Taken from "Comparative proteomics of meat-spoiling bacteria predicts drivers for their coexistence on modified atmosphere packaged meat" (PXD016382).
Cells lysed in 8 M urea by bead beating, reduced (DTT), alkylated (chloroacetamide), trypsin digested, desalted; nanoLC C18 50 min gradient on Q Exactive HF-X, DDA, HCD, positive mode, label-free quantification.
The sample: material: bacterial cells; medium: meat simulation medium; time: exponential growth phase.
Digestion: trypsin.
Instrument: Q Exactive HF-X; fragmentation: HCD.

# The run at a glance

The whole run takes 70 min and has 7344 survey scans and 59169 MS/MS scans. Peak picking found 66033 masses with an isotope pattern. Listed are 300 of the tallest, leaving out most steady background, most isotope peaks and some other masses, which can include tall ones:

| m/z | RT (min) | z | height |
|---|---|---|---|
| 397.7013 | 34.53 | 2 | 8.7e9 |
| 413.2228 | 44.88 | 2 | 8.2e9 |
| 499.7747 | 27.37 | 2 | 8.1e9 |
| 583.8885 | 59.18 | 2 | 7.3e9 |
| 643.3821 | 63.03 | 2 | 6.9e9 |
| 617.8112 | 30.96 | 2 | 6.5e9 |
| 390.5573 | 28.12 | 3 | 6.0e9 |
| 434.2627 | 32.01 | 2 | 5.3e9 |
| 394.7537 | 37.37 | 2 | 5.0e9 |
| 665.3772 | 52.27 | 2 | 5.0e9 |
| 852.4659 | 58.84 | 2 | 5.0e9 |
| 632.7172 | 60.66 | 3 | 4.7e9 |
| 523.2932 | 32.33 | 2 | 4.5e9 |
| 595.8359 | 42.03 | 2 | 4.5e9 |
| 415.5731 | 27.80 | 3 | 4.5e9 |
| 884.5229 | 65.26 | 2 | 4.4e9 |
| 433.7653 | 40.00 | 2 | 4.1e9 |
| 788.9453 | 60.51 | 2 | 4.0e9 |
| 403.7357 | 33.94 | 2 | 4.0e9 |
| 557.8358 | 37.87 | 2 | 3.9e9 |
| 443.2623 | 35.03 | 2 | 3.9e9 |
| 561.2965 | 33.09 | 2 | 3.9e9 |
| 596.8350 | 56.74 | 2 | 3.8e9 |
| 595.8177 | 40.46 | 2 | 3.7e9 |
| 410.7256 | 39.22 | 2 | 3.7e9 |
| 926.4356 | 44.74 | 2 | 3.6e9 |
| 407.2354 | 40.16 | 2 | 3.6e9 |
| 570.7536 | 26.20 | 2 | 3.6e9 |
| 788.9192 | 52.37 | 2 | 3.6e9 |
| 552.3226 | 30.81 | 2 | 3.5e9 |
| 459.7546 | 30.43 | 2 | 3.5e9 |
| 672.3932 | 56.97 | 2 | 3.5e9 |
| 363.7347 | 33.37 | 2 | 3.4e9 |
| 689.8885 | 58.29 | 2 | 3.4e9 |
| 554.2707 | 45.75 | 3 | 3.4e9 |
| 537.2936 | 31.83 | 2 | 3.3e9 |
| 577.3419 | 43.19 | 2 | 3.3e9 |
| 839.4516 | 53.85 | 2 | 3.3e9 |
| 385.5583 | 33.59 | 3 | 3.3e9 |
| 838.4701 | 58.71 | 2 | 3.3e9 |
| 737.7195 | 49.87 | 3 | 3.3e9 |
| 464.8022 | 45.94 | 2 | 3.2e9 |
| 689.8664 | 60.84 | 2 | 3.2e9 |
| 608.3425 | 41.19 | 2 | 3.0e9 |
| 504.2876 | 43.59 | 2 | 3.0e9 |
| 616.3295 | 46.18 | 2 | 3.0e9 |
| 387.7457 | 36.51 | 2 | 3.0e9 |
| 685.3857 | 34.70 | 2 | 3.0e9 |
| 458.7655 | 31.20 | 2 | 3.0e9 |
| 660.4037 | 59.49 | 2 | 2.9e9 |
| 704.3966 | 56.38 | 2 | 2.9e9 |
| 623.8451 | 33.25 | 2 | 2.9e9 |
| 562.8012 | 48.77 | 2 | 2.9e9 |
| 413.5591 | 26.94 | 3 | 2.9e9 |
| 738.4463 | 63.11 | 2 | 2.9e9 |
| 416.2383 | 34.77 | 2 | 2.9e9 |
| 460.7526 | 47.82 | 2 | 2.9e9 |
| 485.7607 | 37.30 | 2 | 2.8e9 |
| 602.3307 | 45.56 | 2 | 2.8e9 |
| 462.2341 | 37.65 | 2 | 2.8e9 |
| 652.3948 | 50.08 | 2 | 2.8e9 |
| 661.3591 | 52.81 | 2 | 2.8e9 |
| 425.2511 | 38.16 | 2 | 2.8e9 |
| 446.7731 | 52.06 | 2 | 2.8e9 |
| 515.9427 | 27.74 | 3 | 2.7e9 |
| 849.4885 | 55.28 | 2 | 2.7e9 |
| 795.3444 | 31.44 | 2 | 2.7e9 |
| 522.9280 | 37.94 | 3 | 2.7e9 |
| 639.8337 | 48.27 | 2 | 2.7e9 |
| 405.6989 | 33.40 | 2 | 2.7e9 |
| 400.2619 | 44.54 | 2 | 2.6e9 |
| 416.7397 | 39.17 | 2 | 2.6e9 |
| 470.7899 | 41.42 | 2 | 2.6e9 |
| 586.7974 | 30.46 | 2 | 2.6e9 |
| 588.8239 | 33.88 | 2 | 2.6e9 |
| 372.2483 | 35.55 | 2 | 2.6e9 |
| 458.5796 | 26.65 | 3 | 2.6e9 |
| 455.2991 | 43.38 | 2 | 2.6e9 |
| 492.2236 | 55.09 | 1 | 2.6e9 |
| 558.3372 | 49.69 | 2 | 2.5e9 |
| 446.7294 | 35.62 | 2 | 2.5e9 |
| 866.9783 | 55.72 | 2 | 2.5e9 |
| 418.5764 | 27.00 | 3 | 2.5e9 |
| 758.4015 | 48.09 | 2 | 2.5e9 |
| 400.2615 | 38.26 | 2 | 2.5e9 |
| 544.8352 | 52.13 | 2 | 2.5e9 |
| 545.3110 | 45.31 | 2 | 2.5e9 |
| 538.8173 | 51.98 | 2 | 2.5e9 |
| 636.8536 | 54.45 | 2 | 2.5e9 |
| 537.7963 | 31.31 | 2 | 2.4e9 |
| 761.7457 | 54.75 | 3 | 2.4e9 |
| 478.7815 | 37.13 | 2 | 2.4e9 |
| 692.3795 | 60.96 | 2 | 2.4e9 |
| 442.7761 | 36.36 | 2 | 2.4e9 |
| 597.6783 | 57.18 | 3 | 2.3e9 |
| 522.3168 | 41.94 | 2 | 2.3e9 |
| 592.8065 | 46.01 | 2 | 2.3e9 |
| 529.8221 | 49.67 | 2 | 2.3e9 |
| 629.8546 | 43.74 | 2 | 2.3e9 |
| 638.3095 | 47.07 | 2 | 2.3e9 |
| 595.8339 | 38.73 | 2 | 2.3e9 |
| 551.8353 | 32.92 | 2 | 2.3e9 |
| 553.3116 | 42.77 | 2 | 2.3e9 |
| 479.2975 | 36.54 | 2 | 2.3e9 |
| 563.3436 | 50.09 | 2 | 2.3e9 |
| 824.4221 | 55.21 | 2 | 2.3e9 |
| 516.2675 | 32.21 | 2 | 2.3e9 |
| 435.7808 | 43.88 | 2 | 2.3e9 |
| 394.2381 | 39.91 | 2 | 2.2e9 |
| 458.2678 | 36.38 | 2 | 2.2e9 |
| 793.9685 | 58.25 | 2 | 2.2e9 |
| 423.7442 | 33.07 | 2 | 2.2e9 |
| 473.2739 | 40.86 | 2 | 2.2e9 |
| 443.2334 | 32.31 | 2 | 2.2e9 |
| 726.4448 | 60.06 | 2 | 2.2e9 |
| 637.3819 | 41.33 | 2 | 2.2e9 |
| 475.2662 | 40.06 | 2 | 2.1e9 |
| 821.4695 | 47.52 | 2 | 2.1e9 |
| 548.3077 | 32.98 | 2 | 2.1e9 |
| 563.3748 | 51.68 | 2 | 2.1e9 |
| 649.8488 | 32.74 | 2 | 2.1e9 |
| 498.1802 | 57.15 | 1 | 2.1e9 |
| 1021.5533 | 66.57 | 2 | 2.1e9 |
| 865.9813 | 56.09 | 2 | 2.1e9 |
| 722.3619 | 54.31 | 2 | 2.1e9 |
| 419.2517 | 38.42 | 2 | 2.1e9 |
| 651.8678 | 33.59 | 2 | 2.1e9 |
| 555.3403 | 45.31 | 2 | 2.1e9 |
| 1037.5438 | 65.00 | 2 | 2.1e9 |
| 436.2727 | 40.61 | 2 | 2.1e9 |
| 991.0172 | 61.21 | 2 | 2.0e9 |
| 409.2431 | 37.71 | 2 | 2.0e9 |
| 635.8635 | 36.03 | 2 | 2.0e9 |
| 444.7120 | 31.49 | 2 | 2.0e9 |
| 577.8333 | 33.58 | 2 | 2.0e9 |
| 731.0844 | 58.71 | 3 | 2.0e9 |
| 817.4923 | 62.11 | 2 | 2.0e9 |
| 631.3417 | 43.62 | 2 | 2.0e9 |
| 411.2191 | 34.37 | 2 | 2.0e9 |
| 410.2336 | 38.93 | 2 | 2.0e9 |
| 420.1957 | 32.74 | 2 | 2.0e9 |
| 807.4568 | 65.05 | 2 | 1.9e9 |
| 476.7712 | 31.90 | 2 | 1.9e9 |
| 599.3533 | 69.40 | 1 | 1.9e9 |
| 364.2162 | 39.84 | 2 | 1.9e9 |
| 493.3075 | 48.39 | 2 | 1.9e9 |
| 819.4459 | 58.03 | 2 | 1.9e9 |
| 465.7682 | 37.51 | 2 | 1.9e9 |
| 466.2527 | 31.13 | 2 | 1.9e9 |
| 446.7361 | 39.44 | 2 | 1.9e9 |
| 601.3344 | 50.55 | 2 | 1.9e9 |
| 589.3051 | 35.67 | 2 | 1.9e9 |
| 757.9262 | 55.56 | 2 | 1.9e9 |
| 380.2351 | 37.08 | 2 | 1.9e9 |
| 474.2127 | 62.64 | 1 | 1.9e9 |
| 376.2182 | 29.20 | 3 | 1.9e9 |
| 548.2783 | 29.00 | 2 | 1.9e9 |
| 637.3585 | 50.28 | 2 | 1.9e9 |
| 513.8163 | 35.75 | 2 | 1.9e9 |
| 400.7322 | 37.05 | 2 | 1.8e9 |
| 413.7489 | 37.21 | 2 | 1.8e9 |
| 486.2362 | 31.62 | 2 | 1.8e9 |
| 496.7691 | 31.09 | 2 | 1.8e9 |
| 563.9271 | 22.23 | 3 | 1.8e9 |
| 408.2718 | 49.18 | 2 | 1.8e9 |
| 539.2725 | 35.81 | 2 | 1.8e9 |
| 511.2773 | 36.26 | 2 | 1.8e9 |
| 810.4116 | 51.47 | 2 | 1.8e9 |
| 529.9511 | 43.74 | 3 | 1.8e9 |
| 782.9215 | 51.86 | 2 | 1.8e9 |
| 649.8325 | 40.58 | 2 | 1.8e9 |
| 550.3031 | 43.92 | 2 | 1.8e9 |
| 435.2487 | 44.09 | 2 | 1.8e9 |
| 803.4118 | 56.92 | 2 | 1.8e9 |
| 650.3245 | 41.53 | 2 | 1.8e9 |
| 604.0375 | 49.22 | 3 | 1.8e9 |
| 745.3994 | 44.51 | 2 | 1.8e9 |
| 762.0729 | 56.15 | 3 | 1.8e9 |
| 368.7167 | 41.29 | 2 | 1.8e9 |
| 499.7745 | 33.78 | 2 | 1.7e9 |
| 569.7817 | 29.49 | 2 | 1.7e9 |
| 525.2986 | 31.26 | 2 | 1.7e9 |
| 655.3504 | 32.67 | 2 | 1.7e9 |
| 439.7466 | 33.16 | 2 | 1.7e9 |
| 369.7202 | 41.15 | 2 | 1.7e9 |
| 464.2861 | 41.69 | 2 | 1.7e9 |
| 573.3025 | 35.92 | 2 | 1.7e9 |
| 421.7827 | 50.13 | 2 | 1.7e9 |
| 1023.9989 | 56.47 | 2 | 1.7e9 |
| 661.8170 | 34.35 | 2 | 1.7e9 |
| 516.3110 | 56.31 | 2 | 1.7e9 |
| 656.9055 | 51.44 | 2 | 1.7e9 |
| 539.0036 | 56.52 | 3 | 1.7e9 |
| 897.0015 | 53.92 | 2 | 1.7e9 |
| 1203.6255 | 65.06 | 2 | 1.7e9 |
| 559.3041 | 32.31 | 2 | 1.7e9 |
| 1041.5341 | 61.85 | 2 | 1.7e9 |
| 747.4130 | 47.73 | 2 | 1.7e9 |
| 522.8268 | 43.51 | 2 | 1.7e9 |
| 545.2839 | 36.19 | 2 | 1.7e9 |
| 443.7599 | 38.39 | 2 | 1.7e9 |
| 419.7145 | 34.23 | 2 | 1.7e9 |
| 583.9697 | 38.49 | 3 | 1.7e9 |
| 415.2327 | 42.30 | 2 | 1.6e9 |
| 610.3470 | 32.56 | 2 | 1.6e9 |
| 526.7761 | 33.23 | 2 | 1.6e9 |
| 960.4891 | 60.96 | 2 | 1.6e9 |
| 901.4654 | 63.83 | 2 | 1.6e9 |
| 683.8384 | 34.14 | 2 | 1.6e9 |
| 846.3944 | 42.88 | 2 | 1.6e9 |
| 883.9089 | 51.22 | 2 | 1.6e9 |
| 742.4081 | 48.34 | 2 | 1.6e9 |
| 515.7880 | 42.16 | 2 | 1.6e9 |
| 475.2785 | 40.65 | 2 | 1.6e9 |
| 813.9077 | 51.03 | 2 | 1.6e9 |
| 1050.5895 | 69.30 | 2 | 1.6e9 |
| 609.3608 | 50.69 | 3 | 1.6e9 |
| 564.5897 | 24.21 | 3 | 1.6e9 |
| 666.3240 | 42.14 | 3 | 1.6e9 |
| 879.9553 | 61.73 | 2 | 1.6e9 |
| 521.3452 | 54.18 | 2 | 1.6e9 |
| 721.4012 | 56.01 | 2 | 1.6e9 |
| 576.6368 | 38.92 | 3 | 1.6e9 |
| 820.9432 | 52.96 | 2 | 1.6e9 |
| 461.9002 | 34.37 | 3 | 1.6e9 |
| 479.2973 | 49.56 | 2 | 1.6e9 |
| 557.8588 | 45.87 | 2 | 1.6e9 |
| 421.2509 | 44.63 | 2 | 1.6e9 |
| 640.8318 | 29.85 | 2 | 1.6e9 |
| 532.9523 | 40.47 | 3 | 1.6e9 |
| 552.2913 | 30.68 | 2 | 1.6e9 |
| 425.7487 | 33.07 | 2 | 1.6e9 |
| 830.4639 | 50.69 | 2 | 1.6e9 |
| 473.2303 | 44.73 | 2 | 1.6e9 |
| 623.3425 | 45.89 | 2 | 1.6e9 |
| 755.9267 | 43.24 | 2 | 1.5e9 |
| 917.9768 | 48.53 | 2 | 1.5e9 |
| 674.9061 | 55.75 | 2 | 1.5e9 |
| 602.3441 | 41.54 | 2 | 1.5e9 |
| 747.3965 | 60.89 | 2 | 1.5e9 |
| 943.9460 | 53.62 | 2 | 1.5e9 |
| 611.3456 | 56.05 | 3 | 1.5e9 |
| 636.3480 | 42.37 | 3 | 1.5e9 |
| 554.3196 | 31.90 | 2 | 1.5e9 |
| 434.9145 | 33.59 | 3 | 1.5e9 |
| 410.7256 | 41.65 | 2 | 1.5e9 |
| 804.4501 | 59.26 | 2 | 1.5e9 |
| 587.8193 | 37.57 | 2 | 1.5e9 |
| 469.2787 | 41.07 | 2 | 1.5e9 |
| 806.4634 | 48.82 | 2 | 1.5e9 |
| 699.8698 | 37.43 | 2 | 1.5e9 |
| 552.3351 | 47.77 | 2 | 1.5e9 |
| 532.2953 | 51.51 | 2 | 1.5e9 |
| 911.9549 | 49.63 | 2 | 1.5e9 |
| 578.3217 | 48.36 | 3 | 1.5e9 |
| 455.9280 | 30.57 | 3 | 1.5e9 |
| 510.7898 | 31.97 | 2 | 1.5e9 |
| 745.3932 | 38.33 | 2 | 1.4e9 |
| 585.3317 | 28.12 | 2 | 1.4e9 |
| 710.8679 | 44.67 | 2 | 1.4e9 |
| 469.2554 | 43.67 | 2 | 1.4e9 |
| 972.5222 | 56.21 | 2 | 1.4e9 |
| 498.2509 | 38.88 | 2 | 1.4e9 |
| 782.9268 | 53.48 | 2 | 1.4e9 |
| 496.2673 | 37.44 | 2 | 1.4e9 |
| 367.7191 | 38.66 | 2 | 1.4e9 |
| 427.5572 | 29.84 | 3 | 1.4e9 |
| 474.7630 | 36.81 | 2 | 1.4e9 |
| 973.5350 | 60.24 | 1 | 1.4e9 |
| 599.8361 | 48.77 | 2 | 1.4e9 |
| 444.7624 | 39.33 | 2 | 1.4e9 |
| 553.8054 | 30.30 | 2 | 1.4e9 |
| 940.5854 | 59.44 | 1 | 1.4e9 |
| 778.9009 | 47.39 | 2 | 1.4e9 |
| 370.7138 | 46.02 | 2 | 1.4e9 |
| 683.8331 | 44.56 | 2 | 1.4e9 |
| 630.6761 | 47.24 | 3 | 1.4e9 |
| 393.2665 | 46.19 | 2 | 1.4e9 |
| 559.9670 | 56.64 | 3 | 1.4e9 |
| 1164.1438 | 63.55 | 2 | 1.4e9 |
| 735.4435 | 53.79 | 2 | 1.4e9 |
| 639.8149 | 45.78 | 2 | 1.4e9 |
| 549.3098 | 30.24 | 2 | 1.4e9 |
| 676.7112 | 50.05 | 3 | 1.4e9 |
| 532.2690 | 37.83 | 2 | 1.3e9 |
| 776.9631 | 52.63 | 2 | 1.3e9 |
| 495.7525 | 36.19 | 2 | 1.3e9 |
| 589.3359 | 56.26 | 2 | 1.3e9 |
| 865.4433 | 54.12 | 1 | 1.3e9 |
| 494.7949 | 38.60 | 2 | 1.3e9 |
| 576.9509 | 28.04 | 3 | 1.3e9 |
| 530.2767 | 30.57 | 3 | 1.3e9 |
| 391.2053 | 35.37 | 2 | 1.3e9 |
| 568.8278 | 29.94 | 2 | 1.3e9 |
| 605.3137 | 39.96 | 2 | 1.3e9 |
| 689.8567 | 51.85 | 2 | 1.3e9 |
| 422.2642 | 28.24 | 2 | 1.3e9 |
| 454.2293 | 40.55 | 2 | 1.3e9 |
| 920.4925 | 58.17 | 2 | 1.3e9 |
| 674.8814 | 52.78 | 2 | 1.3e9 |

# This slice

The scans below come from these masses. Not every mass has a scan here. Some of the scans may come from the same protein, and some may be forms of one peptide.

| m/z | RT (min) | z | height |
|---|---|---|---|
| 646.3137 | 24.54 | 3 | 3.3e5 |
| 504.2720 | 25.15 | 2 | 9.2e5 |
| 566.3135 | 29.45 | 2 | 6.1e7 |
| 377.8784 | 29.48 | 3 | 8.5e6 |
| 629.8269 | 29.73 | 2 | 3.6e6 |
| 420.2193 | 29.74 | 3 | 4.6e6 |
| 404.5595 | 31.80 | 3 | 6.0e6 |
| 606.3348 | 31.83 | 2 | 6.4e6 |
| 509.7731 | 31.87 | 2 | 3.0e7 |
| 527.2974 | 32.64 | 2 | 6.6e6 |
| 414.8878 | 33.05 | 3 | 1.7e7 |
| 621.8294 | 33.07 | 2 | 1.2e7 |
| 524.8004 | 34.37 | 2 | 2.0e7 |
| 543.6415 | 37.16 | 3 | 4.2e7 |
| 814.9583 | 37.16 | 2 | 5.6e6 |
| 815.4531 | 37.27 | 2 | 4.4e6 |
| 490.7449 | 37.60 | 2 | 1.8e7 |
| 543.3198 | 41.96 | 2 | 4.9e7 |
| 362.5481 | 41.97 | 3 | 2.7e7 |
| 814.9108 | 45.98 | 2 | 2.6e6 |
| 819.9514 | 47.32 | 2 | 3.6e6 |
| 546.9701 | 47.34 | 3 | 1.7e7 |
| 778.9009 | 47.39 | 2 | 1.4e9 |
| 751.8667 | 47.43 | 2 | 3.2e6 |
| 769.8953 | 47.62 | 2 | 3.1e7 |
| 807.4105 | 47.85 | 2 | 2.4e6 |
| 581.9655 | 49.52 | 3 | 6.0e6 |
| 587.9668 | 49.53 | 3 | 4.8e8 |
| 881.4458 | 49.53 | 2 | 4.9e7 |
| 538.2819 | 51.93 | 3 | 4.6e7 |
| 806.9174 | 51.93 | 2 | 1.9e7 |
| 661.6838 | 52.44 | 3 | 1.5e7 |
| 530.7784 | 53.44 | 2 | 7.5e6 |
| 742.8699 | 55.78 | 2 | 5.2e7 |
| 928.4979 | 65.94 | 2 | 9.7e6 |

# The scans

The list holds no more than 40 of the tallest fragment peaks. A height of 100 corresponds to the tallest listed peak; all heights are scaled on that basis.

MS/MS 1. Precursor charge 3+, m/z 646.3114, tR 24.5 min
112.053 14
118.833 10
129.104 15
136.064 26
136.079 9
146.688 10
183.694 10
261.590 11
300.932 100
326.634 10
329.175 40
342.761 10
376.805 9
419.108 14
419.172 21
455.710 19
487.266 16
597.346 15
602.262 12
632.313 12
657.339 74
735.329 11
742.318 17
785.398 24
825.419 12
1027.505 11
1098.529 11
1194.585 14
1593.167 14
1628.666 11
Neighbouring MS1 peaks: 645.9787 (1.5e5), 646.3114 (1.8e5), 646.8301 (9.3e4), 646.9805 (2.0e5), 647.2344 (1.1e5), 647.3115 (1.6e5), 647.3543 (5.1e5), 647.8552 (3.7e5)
Peak identities: no assignments
Peptide call: none found

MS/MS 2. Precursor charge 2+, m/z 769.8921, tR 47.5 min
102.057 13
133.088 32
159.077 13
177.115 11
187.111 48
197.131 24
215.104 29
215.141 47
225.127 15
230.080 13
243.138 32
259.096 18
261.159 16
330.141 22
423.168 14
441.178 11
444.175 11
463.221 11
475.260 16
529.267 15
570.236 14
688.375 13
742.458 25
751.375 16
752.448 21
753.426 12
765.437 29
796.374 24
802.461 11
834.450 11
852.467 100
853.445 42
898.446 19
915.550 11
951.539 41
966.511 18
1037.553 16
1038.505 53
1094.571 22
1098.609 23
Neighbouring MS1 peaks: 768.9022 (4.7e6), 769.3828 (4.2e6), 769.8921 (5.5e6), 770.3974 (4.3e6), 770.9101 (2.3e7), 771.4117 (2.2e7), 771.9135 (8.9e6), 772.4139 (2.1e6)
Peak identities:
ion	m/z
y8	852.467
y9	951.539
y7	765.437
y10	1098.609
b5-H2O	423.168
b6-H2O	570.236
b2	159.077
y8-H2O	834.450
b5	441.178
Peptide call: SAD[Dehydrated]GQFVSGGSILYR
Reliability: long shot, 35%
Also possible: S[Dehydrated]ADGQFVSGGSILYR - long shot, 5%; other - toss-up, 60%
The site of the modification is ambiguous.

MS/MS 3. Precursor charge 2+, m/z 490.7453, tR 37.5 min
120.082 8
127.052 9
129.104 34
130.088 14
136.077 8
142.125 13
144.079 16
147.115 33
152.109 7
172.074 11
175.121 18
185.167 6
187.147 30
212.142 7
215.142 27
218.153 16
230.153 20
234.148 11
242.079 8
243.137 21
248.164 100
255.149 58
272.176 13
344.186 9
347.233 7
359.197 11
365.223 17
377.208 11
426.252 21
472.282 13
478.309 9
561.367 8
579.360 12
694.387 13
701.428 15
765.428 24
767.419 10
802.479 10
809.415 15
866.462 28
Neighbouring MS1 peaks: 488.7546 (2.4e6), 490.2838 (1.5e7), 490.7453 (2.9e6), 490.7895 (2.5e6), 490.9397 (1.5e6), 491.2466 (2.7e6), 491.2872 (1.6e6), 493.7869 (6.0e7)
Peak identities:
ion	m/z
y1-H2O	129.104
y1	147.115
y3	365.223
y2	218.153
a2	144.079
y7	809.415
y1-NH3	130.088
y6	694.387
y5	579.360
b2	172.074
y4	478.309
imm(F)	120.082
Peptide call: [Carbamidomethyl]-GGDDTLFAK
Reliability: likely, 70%
Also possible: other - long shot, 30%

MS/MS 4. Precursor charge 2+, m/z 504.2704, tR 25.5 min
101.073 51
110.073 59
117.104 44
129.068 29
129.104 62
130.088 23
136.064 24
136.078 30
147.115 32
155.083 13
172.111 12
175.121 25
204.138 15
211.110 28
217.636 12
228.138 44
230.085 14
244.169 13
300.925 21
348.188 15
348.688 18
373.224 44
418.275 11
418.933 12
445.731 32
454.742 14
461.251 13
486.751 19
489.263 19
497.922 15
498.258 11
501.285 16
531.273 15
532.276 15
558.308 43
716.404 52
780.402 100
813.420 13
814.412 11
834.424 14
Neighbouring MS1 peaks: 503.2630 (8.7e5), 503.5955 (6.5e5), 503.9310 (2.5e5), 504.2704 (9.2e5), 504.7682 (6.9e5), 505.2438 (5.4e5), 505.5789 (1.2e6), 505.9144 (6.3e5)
Peak identities:
ion	m/z
y7	780.402
b2	228.138
y1	147.115
y8-H2O 2+	445.731
b2-NH3	211.110
y1-NH3	130.088
Peptide call: VQSM[Oxidation]QSALK
Reliability: very likely, 90%

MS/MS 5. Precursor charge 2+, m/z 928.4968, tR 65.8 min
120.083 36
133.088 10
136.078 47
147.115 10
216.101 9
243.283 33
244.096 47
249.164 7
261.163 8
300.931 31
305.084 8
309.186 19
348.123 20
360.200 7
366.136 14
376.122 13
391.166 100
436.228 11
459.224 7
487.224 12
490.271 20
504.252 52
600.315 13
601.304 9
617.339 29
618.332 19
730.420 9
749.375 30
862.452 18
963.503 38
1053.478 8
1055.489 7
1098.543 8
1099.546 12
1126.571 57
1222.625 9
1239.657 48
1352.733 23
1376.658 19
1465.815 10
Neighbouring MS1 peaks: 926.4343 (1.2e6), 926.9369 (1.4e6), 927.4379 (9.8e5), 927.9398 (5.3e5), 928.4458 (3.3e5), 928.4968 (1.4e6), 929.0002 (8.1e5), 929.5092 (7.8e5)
Peak identities:
ion	m/z
b3	391.166
y9	1126.571
b4	504.252
y10	1239.657
b2	244.096
imm(Y)	136.078
y8	963.503
imm(F)	120.083
y6	749.375
b5	617.339
y11	1352.733
y4	490.271
y5	618.332
y7	862.452
y5-H2O	600.315
b4-NH3	487.224
y1	147.115
y12	1465.815
y5-NH3	601.304
b6	730.420
y10-NH3	1222.625
a2	216.101
int FL	261.163
Peptide call: NEFLILYTLMQNQTK
Reliability: near certain, 99%

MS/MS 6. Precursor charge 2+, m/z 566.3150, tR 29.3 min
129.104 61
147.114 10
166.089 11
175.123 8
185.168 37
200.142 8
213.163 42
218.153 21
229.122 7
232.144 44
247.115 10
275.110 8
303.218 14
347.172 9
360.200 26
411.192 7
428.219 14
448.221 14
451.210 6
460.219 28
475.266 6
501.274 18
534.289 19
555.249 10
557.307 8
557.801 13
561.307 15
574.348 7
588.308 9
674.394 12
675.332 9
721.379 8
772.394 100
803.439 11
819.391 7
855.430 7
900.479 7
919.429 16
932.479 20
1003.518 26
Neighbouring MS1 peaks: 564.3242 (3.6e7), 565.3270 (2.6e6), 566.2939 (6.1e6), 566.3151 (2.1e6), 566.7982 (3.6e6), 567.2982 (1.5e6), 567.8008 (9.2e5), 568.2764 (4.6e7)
Peak identities:
ion	m/z
y2	232.144
y9	1003.518
y8	932.479
y5	561.307
y4	448.221
p-NH3 2+	557.801
y6	674.394
y7	803.439
y3	347.172
b2	200.142
p-H2O 2+	557.307
y1	175.123
b8	900.479
Peptide call: KAEELITN[Deamidated]GR
Reliability: near certain, 99%

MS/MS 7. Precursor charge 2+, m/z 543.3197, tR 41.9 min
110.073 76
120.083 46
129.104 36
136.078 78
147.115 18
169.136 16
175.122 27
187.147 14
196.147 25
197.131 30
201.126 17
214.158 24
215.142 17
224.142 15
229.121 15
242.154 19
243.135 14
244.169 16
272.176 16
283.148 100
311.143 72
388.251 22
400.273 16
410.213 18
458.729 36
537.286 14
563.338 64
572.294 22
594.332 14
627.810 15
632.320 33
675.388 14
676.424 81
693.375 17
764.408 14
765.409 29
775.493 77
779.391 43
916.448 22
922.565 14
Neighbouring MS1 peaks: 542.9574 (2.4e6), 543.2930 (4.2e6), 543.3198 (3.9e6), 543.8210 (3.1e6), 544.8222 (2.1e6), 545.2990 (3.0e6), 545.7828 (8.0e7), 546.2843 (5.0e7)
Peak identities:
ion	m/z
a2	283.148
y5	676.424
imm(Y)	136.078
y6	775.493
b2	311.143
y4	563.338
imm(F)	120.083
y1	175.122
y6 2+	388.251
b3	410.213
y2	272.176
y3	400.273
y7	922.565
Peptide call: YFVLYKPR
Reliability: near certain, 99%

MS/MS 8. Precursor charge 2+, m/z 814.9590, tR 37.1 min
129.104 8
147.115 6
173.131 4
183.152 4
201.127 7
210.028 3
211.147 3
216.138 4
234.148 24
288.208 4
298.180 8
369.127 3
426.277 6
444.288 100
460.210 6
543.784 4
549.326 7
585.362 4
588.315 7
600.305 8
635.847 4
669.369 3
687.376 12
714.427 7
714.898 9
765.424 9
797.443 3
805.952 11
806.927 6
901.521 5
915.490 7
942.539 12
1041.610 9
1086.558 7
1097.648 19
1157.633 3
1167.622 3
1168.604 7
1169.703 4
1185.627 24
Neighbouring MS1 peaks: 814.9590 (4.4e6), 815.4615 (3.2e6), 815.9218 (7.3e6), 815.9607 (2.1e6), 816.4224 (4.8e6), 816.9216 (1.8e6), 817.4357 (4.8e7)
Peak identities:
ion	m/z
y4	444.288
y2	234.148
b12	1185.627
b7	687.376
y9	942.539
p-H2O 2+	805.952
y10	1041.610
y15 2+	765.424
y14 2+	714.898
int PLS	298.180
y1-H2O	129.104
b12-NH3	1168.604
b2	201.127
b11	1086.558
y7	714.427
b9	915.490
y1	147.115
b5	460.210
y4-H2O	426.277
y2-H2O	216.138
y11	1169.703
a2	173.131
b11 2+	543.784
int PL-CO	183.152
y11 2+	585.362
a12	1157.633
b7-H2O	669.369
b12-H2O	1167.622
int PL	211.147
Peptide call: VTGSDKVEVNGVPLSK
Reliability: near certain, 99%

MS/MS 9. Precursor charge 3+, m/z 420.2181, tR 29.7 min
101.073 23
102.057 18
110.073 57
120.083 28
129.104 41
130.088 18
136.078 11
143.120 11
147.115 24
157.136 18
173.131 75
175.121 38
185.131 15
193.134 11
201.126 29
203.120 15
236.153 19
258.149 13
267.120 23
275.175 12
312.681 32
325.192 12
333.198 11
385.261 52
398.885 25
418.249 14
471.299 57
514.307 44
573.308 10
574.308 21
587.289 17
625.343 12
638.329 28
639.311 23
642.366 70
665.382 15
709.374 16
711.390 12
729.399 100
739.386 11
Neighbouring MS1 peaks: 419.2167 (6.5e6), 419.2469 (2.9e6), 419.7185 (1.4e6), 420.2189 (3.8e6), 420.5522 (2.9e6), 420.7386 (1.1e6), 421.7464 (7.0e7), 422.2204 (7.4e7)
Peak identities:
ion	m/z
imm(H)	110.073
y4	471.299
y1-H2O	129.104
imm(F)	120.083
p-CH4SO 3+	398.885
y1	147.115
imm(Q)	101.073
a2	267.120
y4 2+	236.153
y1-NH3	130.088
imm(E)	102.057
b6-CH4SO	587.289
y6	665.382
y8 2+	418.249
y2-NH3	258.149
y2	275.175
int PVQ	325.192
y6 2+	333.198
Peptide call: M[Oxidation]FEAVGHPVQK
Reliability: near certain, 99%

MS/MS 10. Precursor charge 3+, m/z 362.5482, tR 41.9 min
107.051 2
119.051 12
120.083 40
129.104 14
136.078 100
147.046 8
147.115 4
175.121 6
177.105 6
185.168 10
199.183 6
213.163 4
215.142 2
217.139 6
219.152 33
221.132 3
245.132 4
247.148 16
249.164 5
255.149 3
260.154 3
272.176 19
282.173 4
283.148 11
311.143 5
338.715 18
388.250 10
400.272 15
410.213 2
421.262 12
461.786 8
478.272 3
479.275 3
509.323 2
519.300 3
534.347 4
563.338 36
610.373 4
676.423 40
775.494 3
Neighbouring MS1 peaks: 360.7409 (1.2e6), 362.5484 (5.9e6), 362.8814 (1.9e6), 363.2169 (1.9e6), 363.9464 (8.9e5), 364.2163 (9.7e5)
Same neutral mass as scan 7, at another charge and at about the same time. Recurring here: that scan's b3, y1, y2, y3, y4, y5, y6 and y6 2+.
Peak identities:
ion	m/z
imm(Y)	136.078
y5	676.423
imm(F)	120.083
y4	563.338
int FV-CO	219.152
y2	272.176
y5 2+	338.715
int FV	247.148
y3	400.272
a2	283.148
y6 2+	388.250
int VL-CO	185.168
y7 2+	461.786
y1	175.121
b2	311.143
y4 2+	282.173
int VL	213.163
y2-NH3	255.149
y6	775.494
b3	410.213
Peptide call: YFVLYKPR
Reliability: near certain, 99%

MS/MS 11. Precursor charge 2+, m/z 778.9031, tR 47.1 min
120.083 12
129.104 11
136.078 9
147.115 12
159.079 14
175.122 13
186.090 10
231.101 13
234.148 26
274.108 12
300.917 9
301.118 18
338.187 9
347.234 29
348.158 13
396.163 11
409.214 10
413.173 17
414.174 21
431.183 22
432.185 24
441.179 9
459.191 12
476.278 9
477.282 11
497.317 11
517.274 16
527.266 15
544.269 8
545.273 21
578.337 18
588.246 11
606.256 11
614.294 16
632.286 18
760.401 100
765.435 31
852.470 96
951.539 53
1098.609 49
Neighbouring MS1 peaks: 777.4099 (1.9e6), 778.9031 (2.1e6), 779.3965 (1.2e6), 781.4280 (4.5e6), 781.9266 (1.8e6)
Peak identities:
ion	m/z
y8	852.470
y9	951.539
y10	1098.609
y7	765.435
int DGQ	301.118
b2	159.079
y1	175.122
b3	274.108
b5	459.191
imm(F)	120.083
b6-H2O	588.246
b6	606.256
int GQ	186.090
y9 2+	476.278
imm(Y)	136.078
y2	338.187
b5-H2O	441.179
Peptide call: SADGQFVSGGSILYR
Reliability: near certain, 99%

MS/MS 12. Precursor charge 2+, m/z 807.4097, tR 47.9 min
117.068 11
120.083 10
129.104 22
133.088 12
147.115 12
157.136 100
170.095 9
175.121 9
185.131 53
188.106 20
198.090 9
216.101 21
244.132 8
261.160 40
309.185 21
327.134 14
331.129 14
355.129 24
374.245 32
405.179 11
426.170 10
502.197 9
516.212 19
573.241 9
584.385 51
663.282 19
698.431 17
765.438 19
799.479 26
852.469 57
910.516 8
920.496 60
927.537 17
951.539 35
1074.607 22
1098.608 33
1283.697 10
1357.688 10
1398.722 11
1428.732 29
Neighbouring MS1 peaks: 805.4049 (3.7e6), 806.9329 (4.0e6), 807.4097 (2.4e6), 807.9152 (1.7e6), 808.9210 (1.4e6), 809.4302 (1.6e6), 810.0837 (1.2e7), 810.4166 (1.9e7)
Relative to scan 11, the neutral mass is about 57.01 Da heavier. Shared peaks include scan 11's y1, y7, y8, y9 and y10. Moved by the same mass: that scan's b3 to 331.129, b5 to 516.212, b6 to 663.282.
Peak identities:
ion	m/z
y8	852.469
y9	951.539
y10	1098.608
b2	216.101
a2	188.106
b5	516.212
y7	765.438
b6	663.282
b3	331.129
a1	117.068
y13	1398.722
imm(F)	120.083
y12	1283.697
y1	175.121
b2-H2O	198.090
int VSG	244.132
Peptide call: [Carbamidomethyl]-SADGQFVSGGSILYR
Reliability: likely, 70%
Also possible: other - long shot, 30%

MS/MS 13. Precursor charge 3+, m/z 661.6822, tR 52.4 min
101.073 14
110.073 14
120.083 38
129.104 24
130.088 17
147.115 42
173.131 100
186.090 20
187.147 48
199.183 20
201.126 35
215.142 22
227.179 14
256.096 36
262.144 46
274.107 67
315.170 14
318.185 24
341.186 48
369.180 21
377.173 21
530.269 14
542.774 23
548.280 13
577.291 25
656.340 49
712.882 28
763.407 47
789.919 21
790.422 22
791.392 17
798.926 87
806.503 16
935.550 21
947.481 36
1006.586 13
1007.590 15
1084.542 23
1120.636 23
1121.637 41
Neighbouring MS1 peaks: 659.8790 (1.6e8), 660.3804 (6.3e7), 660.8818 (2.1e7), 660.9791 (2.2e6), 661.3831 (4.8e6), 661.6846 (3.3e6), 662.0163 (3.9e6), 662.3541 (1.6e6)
Peak identities:
ion	m/z
int SI-CO	173.131
y16 2+	798.926
b3	274.107
y13 2+	656.340
int TI-CO	187.147
y15 2+	763.407
y2	262.144
y1	147.115
y9	947.481
b3-H2O	256.096
int SI	201.126
y14 2+	712.882
y5	577.291
y1-H2O	129.104
y10 2+	542.774
y10	1084.542
y16-H2O 2+ isotope	790.422
int TI	215.142
y3	377.173
y16-H2O 2+	789.919
b4-H2O	369.180
y1-NH3	130.088
y7	791.392
imm(H)	110.073
Peptide call: GDTIATIGGLHGVVDSIDDK
Reliability: near certain, 99%

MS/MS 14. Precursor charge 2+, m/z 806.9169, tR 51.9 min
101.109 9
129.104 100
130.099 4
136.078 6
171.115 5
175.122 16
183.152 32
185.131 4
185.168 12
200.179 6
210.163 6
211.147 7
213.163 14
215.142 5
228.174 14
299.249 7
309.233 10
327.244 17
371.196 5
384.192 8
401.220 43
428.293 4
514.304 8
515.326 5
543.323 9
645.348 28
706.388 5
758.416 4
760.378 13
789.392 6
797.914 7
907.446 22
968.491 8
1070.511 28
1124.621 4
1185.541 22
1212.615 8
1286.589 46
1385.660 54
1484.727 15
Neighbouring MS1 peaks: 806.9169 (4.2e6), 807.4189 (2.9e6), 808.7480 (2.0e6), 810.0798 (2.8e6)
Peak identities:
ion	m/z
y11	1385.660
y10	1286.589
y3	401.220
y8	1070.511
y5	645.348
y9	1185.541
y7	907.446
b3	327.244
y1	175.122
y12	1484.727
b2	228.174
y6	760.378
b3-H2O	309.233
b5	543.323
a1	101.109
b8	968.491
y4	514.304
b10	1212.615
y3-NH3	384.192
a3	299.249
p-H2O 2+	797.914
b2-NH3	211.147
b2-H2O	210.163
imm(Y)	136.078
a2	200.179
b6	706.388
a5	515.326
b4	428.293
Peptide call: KVVTDYFDMIPER
Reliability: near certain, 99%

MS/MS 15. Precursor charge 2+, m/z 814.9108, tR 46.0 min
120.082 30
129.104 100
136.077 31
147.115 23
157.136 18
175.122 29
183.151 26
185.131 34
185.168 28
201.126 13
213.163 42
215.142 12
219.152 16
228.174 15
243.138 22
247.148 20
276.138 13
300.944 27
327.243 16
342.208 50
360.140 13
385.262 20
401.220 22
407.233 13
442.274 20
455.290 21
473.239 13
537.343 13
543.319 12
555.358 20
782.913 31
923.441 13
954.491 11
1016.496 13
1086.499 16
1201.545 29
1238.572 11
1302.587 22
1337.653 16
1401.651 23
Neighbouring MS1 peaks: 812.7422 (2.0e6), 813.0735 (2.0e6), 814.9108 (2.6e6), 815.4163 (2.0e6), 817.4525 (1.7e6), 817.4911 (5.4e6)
Against scan 14, this peptide measures about 15.99 Da heavier. Recurring here: scan 14's b2, b3, b5, y1 and y3. Shifted by that mass: that scan's y7 to 923.441, y8 to 1086.499, y9 to 1201.545, y10 to 1302.587, y11 to 1401.651.
Peak identities:
ion	m/z
p-CH4SO 2+	782.913
imm(Y)	136.077
imm(F)	120.082
y9	1201.545
y1	175.122
y11	1401.651
y10	1302.587
y3	401.220
y11-CH4SO	1337.653
y8	1086.499
b3	327.243
b2	228.174
y7	923.441
b5	543.319
Peptide call: KVVTDYFDM[Oxidation]IPER
Reliability: very likely, 90%

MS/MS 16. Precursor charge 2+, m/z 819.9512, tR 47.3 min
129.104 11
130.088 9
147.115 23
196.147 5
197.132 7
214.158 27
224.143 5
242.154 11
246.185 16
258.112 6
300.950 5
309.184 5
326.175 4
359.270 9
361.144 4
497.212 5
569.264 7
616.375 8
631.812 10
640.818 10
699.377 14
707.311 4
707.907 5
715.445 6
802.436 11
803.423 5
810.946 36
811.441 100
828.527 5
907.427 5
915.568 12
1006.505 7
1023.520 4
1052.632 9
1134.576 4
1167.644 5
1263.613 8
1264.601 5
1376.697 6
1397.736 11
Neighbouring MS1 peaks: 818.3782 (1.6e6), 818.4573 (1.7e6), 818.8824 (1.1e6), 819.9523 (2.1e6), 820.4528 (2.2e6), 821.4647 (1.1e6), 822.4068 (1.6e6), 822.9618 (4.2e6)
Peak identities:
ion	m/z
p-NH3 2+	811.441
p-H2O 2+	810.946
a2	214.158
y1	147.115
y2	246.185
y12 2+	699.377
y8	915.568
y12	1397.736
y1-H2O	129.104
b2	242.154
b11-H2O 2+	631.812
b11 2+	640.818
y3	359.270
y9	1052.632
y1-NH3	130.088
b11-NH3	1263.613
y5	616.375
b9-NH3	1006.505
b5-H2O	569.264
y6	715.445
int QE	258.112
b12-NH3	1376.697
y10	1167.644
b8-NH3	907.427
b2-H2O	224.143
y7	828.527
b6-NH3	707.311
b3-NH3	326.175
b9	1023.520
Peptide call: QITEDHSLVQELVK
Reliability: near certain, 99%

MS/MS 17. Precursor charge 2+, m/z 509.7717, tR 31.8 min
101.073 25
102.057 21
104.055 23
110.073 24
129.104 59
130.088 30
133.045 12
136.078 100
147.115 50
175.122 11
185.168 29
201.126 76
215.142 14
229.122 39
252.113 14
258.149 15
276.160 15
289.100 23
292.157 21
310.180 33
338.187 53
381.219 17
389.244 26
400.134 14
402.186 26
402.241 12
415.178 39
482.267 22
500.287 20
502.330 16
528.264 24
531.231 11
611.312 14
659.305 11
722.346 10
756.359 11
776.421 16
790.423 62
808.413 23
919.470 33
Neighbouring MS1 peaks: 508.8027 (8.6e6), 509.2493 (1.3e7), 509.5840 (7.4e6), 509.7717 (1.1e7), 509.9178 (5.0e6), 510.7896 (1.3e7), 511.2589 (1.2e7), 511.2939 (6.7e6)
Peak identities:
ion	m/z
a2	201.126
y6	790.423
y1-H2O	129.104
y1	147.115
b2	229.122
y7	919.470
y1-NH3	130.088
y3	389.244
int C[Carbamidomethyl]QI	402.186
imm(Q)	101.073
imm(E)	102.057
y4	502.330
y2	276.160
y2-H2O	258.149
imm(C(cam))	133.045
int EC[Carbamidomethyl]QI	531.231
Peptide call: VEC[Carbamidomethyl]QIIEK
Reliability: near certain, 99%

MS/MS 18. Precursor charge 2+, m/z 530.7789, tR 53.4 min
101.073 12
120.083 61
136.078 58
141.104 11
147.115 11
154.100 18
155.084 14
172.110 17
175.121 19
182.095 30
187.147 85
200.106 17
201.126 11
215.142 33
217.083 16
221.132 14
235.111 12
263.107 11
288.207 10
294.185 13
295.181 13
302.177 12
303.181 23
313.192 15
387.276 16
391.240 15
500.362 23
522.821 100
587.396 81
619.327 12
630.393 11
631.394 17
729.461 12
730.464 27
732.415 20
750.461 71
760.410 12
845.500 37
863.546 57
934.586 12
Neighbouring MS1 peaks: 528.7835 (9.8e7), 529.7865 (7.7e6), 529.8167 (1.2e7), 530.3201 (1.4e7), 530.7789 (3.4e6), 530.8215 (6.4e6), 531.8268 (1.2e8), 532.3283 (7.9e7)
Peak identities:
ion	m/z
imm(F)	120.083
imm(Y)	136.078
y2	294.185
a2	235.111
y1	147.115
b2	263.107
Peptide call: FDELYVFK
Reliability: very likely, 90%

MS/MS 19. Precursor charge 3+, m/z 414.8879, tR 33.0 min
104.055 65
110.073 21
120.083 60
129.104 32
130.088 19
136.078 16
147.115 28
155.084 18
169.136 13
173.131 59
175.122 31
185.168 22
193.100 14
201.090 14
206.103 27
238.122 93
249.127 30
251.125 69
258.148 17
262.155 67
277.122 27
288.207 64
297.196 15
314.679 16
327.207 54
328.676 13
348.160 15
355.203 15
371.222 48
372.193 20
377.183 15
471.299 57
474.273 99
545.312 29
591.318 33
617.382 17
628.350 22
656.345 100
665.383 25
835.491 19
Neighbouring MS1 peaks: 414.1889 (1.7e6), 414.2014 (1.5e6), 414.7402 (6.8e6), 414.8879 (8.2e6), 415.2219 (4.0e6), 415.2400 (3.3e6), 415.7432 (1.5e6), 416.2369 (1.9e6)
Relative to scan 9, this peptide measures about 15.99 Da lighter. The peaks in common include scan 9's y1, y4 and y6.
Peak identities:
ion	m/z
a2	251.125
imm(M)	104.055
imm(F)	120.083
y4	471.299
y5-NH3	591.318
y1	147.115
y6	665.383
imm(H)	110.073
y1-NH3	130.088
y8	835.491
y2-NH3	258.148
Peptide call: MFEAVGHPVQK
Reliability: very likely, 90%

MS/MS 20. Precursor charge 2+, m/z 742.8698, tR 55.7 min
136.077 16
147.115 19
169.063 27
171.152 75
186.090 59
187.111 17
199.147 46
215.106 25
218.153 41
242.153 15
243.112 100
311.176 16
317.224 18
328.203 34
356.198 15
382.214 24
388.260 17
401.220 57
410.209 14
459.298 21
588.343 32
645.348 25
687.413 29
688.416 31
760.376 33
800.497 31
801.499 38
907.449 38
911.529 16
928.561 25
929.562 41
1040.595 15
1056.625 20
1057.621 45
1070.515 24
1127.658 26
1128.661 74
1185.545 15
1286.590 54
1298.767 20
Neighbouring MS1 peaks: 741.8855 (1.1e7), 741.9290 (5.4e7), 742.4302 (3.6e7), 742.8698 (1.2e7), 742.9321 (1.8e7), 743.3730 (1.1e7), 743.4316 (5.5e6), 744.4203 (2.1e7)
Compared with scan 14, this peptide measures about 128.09 Da lighter. Recurring here: that scan's y3, y5, y6, y7, y8, y9 and y10. Moved by the same mass: that scan's b3 to 199.147 (b2 here).
Peak identities:
ion	m/z
a2	171.152
y3	401.220
y10	1286.590
b2	199.147
y7	907.449
y6	760.376
y5	645.348
y8	1070.515
imm(Y)	136.077
y9	1185.545
Peptide call: VVTDYFDMIPER
Reliability: near certain, 99%

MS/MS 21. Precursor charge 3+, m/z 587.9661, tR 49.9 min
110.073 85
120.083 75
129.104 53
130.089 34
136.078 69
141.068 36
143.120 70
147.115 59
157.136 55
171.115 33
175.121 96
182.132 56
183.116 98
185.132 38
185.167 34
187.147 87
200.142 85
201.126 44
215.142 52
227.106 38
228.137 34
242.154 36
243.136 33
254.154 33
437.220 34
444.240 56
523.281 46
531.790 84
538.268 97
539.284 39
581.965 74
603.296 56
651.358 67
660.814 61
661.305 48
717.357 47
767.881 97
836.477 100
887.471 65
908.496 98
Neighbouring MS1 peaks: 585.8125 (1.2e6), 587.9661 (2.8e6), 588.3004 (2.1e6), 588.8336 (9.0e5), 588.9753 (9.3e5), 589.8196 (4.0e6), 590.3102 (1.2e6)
Peak identities:
ion	m/z
y8	908.496
int VT-H2O	183.116
y4	538.268
y13 2+	767.881
y1	175.121
int TL-CO	187.147
a2	200.142
imm(H)	110.073
imm(F)	120.083
p-H2O 3+	581.965
y5	651.358
y11 2+	660.814
y10 2+	603.296
int TL	215.142
y12 2+	717.357
y9 2+	523.281
int VT	201.126
b5-H2O	539.284
b2	228.137
y3	437.220
Peptide call: QVTLDC[Carbamidomethyl]HGSLLTFDR
Reliability: near certain, 99%

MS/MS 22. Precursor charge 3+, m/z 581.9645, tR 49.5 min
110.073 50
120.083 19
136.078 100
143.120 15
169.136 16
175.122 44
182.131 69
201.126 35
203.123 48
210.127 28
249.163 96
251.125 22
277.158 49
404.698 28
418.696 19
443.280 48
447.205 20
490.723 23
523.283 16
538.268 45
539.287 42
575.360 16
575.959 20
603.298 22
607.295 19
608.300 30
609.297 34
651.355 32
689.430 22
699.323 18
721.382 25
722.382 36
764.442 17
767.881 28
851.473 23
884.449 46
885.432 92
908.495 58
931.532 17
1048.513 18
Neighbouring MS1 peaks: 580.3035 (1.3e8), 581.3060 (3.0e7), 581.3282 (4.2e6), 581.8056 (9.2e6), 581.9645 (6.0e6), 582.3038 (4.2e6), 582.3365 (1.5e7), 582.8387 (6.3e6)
Peak identities:
ion	m/z
y8	908.495
imm(H)	110.073
y4	538.268
y1	175.122
b5	539.287
y5	651.355
b2-H2O	210.127
b9 2+	490.723
y7	851.473
y10 2+	603.298
b8 2+	447.205
p-H2O 3+	575.959
imm(F)	120.083
b7 2+	418.696
b6	699.323
y6	764.442
y9 2+	523.283
Peptide call: QVTLD[Dehydrated]C[Carbamidomethyl]HGSLLTFDR
Reliability: long shot, 35%
Also possible: QVT[Dehydrated]LDC[Carbamidomethyl]HGSLLTFDR - long shot, 30%; other - long shot, 35%
The site of the modification is ambiguous.

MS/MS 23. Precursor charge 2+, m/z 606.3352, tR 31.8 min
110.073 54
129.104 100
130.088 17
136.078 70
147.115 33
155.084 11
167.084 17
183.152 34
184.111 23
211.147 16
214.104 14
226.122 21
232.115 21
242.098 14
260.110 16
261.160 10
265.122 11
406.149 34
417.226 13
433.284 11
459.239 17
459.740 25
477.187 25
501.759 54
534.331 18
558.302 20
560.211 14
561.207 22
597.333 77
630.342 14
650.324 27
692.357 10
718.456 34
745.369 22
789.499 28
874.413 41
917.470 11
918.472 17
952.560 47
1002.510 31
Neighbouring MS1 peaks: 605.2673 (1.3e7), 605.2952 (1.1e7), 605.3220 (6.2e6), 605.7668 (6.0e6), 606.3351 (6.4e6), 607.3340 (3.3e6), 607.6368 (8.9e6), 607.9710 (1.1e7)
Peak identities:
ion	m/z
y1-H2O	129.104
p-H2O 2+	597.333
imm(Y)	136.078
y9	952.560
b3-NH3	406.149
y7	718.456
y1	147.115
y8	789.499
b4-NH3	477.187
a2	232.115
y5	534.331
y1-NH3	130.088
b2	260.110
b2-H2O	242.098
y4	433.284
Peptide call: QMYALATTGKK
Reliability: near certain, 99%

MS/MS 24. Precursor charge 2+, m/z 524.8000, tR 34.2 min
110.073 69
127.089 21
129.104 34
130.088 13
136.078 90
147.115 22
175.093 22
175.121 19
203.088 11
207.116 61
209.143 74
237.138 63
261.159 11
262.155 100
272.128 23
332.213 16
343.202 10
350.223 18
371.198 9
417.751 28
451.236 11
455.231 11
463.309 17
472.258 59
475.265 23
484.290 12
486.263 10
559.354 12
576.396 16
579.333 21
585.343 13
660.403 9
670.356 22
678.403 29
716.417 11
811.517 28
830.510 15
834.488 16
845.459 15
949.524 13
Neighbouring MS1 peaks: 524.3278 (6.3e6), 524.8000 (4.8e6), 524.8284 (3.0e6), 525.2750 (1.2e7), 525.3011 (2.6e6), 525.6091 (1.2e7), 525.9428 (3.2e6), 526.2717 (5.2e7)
Peak identities:
ion	m/z
y5	678.403
y7 2+	417.751
b3	272.128
y8 2+	475.265
y4	579.333
y1	175.121
y7	834.488
y8	949.524
y3	451.236
a4	343.202
b4	371.198
Peptide call: VDGVVKFER
Reliability: near certain, 99%
Likely co-fragmented peptide: HVIILPNNK, 2+, precursor 524.33. Ions: y1 147.115, b2 237.138, y2 261.159, b3 350.223, b4 463.309, y4 472.258, b5 576.396, y5 585.343, y7 811.517

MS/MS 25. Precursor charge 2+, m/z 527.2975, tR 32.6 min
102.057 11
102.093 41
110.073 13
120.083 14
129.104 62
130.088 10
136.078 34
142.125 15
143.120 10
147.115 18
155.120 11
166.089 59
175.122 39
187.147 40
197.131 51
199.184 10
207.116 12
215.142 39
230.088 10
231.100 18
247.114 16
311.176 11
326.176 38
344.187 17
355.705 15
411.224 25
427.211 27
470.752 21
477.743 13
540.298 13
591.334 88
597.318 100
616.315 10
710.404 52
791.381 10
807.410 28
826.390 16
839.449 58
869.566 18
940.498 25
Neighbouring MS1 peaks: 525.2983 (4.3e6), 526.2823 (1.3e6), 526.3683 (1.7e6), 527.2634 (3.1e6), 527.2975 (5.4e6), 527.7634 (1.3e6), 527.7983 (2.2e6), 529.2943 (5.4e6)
Peak identities:
ion	m/z
y5	597.318
y7	839.449
y6	710.404
b2-H2O	197.131
a2	187.147
y1	175.122
b2	215.142
b3-H2O	326.176
y3	427.211
y7-H2O 2+	411.224
y8	940.498
y8 2+	470.752
int TE	231.100
b3	344.187
y6 2+	355.705
imm(H)	110.073
y4	540.298
imm(E)	102.057
Peptide call: LTEIGIHDR
Reliability: near certain, 99%

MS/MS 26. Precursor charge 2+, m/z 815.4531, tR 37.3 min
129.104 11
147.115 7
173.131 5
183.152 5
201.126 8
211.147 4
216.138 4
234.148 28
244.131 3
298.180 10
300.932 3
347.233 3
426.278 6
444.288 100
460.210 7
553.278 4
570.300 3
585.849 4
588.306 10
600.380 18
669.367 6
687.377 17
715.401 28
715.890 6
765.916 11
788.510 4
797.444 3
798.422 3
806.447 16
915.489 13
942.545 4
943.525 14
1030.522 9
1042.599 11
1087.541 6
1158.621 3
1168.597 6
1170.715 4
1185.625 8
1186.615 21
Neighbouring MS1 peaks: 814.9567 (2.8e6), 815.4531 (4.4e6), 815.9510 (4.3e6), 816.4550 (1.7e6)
Against scan 8, the neutral mass is about 0.99 Da heavier. Recurring here: that scan's b2, b5, b7, b9, y1, y2 and y4. Moved by the same mass: that scan's b11 to 1087.541, b12 to 1186.615, y7 to 715.401, y9 to 943.525, y10 to 1042.599.
Peak identities:
ion	m/z
y4	444.288
y7	715.401
y2	234.148
b12	1186.615
y6	600.380
b7	687.377
p-H2O 2+	806.447
y9	943.525
b9	915.489
y15 2+	765.916
y10	1042.599
y1-H2O	129.104
int PLS	298.180
b6	588.306
b10	1030.522
b2	201.126
y1	147.115
b5	460.210
y4-H2O	426.278
b12-H2O	1168.597
b11	1087.541
b7-H2O	669.367
a2	173.131
int PL-CO	183.152
int PL	211.147
y2-H2O	216.138
y11 2+	585.849
y8-NH3	797.444
a12	1158.621
int DK	244.131
y3	347.233
b6-H2O	570.300
Peptide call: VTGSDKVEVN[Deamidated]GVPLSK
Reliability: near certain, 99%

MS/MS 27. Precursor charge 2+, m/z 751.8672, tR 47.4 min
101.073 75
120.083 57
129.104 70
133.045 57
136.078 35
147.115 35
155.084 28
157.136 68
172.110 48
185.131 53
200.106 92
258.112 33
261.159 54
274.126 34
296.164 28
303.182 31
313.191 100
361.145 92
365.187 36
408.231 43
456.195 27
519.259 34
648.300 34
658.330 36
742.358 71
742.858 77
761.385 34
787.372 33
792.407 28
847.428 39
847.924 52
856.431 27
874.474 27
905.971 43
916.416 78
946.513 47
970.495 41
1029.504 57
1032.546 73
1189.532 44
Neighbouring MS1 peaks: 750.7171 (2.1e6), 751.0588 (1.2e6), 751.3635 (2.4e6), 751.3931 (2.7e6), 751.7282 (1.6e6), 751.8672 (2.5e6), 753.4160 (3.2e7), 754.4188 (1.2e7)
Peak identities: no assignments
Peptide call: unassigned

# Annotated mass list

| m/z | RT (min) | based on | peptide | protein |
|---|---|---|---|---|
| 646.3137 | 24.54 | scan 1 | unknown | - |
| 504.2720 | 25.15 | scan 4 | VQSM[Oxidation]QSALK | yajC |
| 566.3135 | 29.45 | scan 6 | KAEELITN[Deamidated]GR | rluB |
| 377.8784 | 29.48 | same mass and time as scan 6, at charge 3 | KAEELITN[Deamidated]GR | rluB |
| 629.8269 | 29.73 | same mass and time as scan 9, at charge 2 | M[Oxidation]FEAVGHPVQK | rluB |
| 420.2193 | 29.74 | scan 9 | M[Oxidation]FEAVGHPVQK | rluB |
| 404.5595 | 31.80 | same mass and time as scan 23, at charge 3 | QMYALATTGKK | rluB |
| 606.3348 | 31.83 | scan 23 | QMYALATTGKK | rluB |
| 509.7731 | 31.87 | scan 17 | VEC[Carbamidomethyl]QIIEK | prpC |
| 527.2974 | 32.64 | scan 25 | LTEIGIHDR | DNA-binding response regulator (A0A291C1E7) |
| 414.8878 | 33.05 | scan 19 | MFEAVGHPVQK | rluB |
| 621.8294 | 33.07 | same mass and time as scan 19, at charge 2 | MFEAVGHPVQK | rluB |
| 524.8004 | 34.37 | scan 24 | VDGVVKFER | rpmA |
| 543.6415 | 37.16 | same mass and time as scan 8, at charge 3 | VTGSDKVEVNGVPLSK | rluB |
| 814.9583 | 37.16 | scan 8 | VTGSDKVEVNGVPLSK | rluB |
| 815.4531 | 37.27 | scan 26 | VTGSDKVEVN[Deamidated]GVPLSK | rluB |
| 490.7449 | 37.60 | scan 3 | [Carbamidomethyl]-GGDDTLFAK (uncertain) | rpmA, if the peptide is right |
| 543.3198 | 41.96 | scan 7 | YFVLYKPR | rluB |
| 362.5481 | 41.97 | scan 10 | YFVLYKPR | rluB |
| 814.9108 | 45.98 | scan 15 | KVVTDYFDM[Oxidation]IPER | rluB |
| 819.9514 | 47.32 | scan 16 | QITEDHSLVQELVK | prpC |
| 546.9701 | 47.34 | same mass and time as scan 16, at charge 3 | QITEDHSLVQELVK | prpC |
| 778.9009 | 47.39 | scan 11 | SADGQFVSGGSILYR | rpmA |
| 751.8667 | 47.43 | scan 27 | unknown | - |
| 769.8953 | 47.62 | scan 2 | SAD[Dehydrated]GQFVSGGSILYR (only a guess) | rpmA, if the peptide is right |
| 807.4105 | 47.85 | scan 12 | [Carbamidomethyl]-SADGQFVSGGSILYR (uncertain) | rpmA, if the peptide is right |
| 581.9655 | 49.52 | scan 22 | QVTLD[Dehydrated]C[Carbamidomethyl]HGSLLTFDR (only a guess) | yajC, if the peptide is right |
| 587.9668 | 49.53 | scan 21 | QVTLDC[Carbamidomethyl]HGSLLTFDR | yajC |
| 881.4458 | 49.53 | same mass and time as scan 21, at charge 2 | QVTLDC[Carbamidomethyl]HGSLLTFDR | yajC |
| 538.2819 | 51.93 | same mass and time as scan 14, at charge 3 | KVVTDYFDMIPER | rluB |
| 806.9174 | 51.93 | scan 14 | KVVTDYFDMIPER | rluB |
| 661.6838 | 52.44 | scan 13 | GDTIATIGGLHGVVDSIDDK | yajC |
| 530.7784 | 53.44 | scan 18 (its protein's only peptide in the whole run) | FDELYVFK | Uncharacterized protein (A0A2X0QH18) (rests on one peptide) |
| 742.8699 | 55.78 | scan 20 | VVTDYFDMIPER | rluB |
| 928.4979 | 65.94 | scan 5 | NEFLILYTLMQNQTK | DNA-binding response regulator (A0A291C1E7) |

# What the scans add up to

- Scans 4, 13 and 21: 3 peptides of Component of the preprotein translocase (yajC, A0A291BVQ8). These scans cover residues 29-37 and 39-73 of its 96 residues. Scan 22 may belong here too.
- Scans 5 and 25: 2 peptides of DNA-binding response regulator (CNY62_09305, A0A291C1E7). These scans cover residues 157-171 and 205-213 of its 225 residues.
- Scans 6, 7, 8, 9, 10, 14, 15, 19, 20, 23 and 26: 7 peptides of Pseudouridine synthase (rluB, A0A1D2LJ05). These scans cover residues 18-27, 42-57, 62-69, 82-94, 193-203 and 232-242 of its 242 residues.
- Scans 11 and 24: 2 peptides of Large ribosomal subunit protein bL27 (rpmA, A0A1D2LZK1). These scans cover residues 34-48 and 72-80 of its 97 residues. Scans 2, 3 and 12 may belong here too.
- Scans 16 and 17: 2 peptides of Serine/threonine phosphatase stp (prpC, A0A1D2L429). These scans cover residues 134-147 and 177-184 of its 250 residues.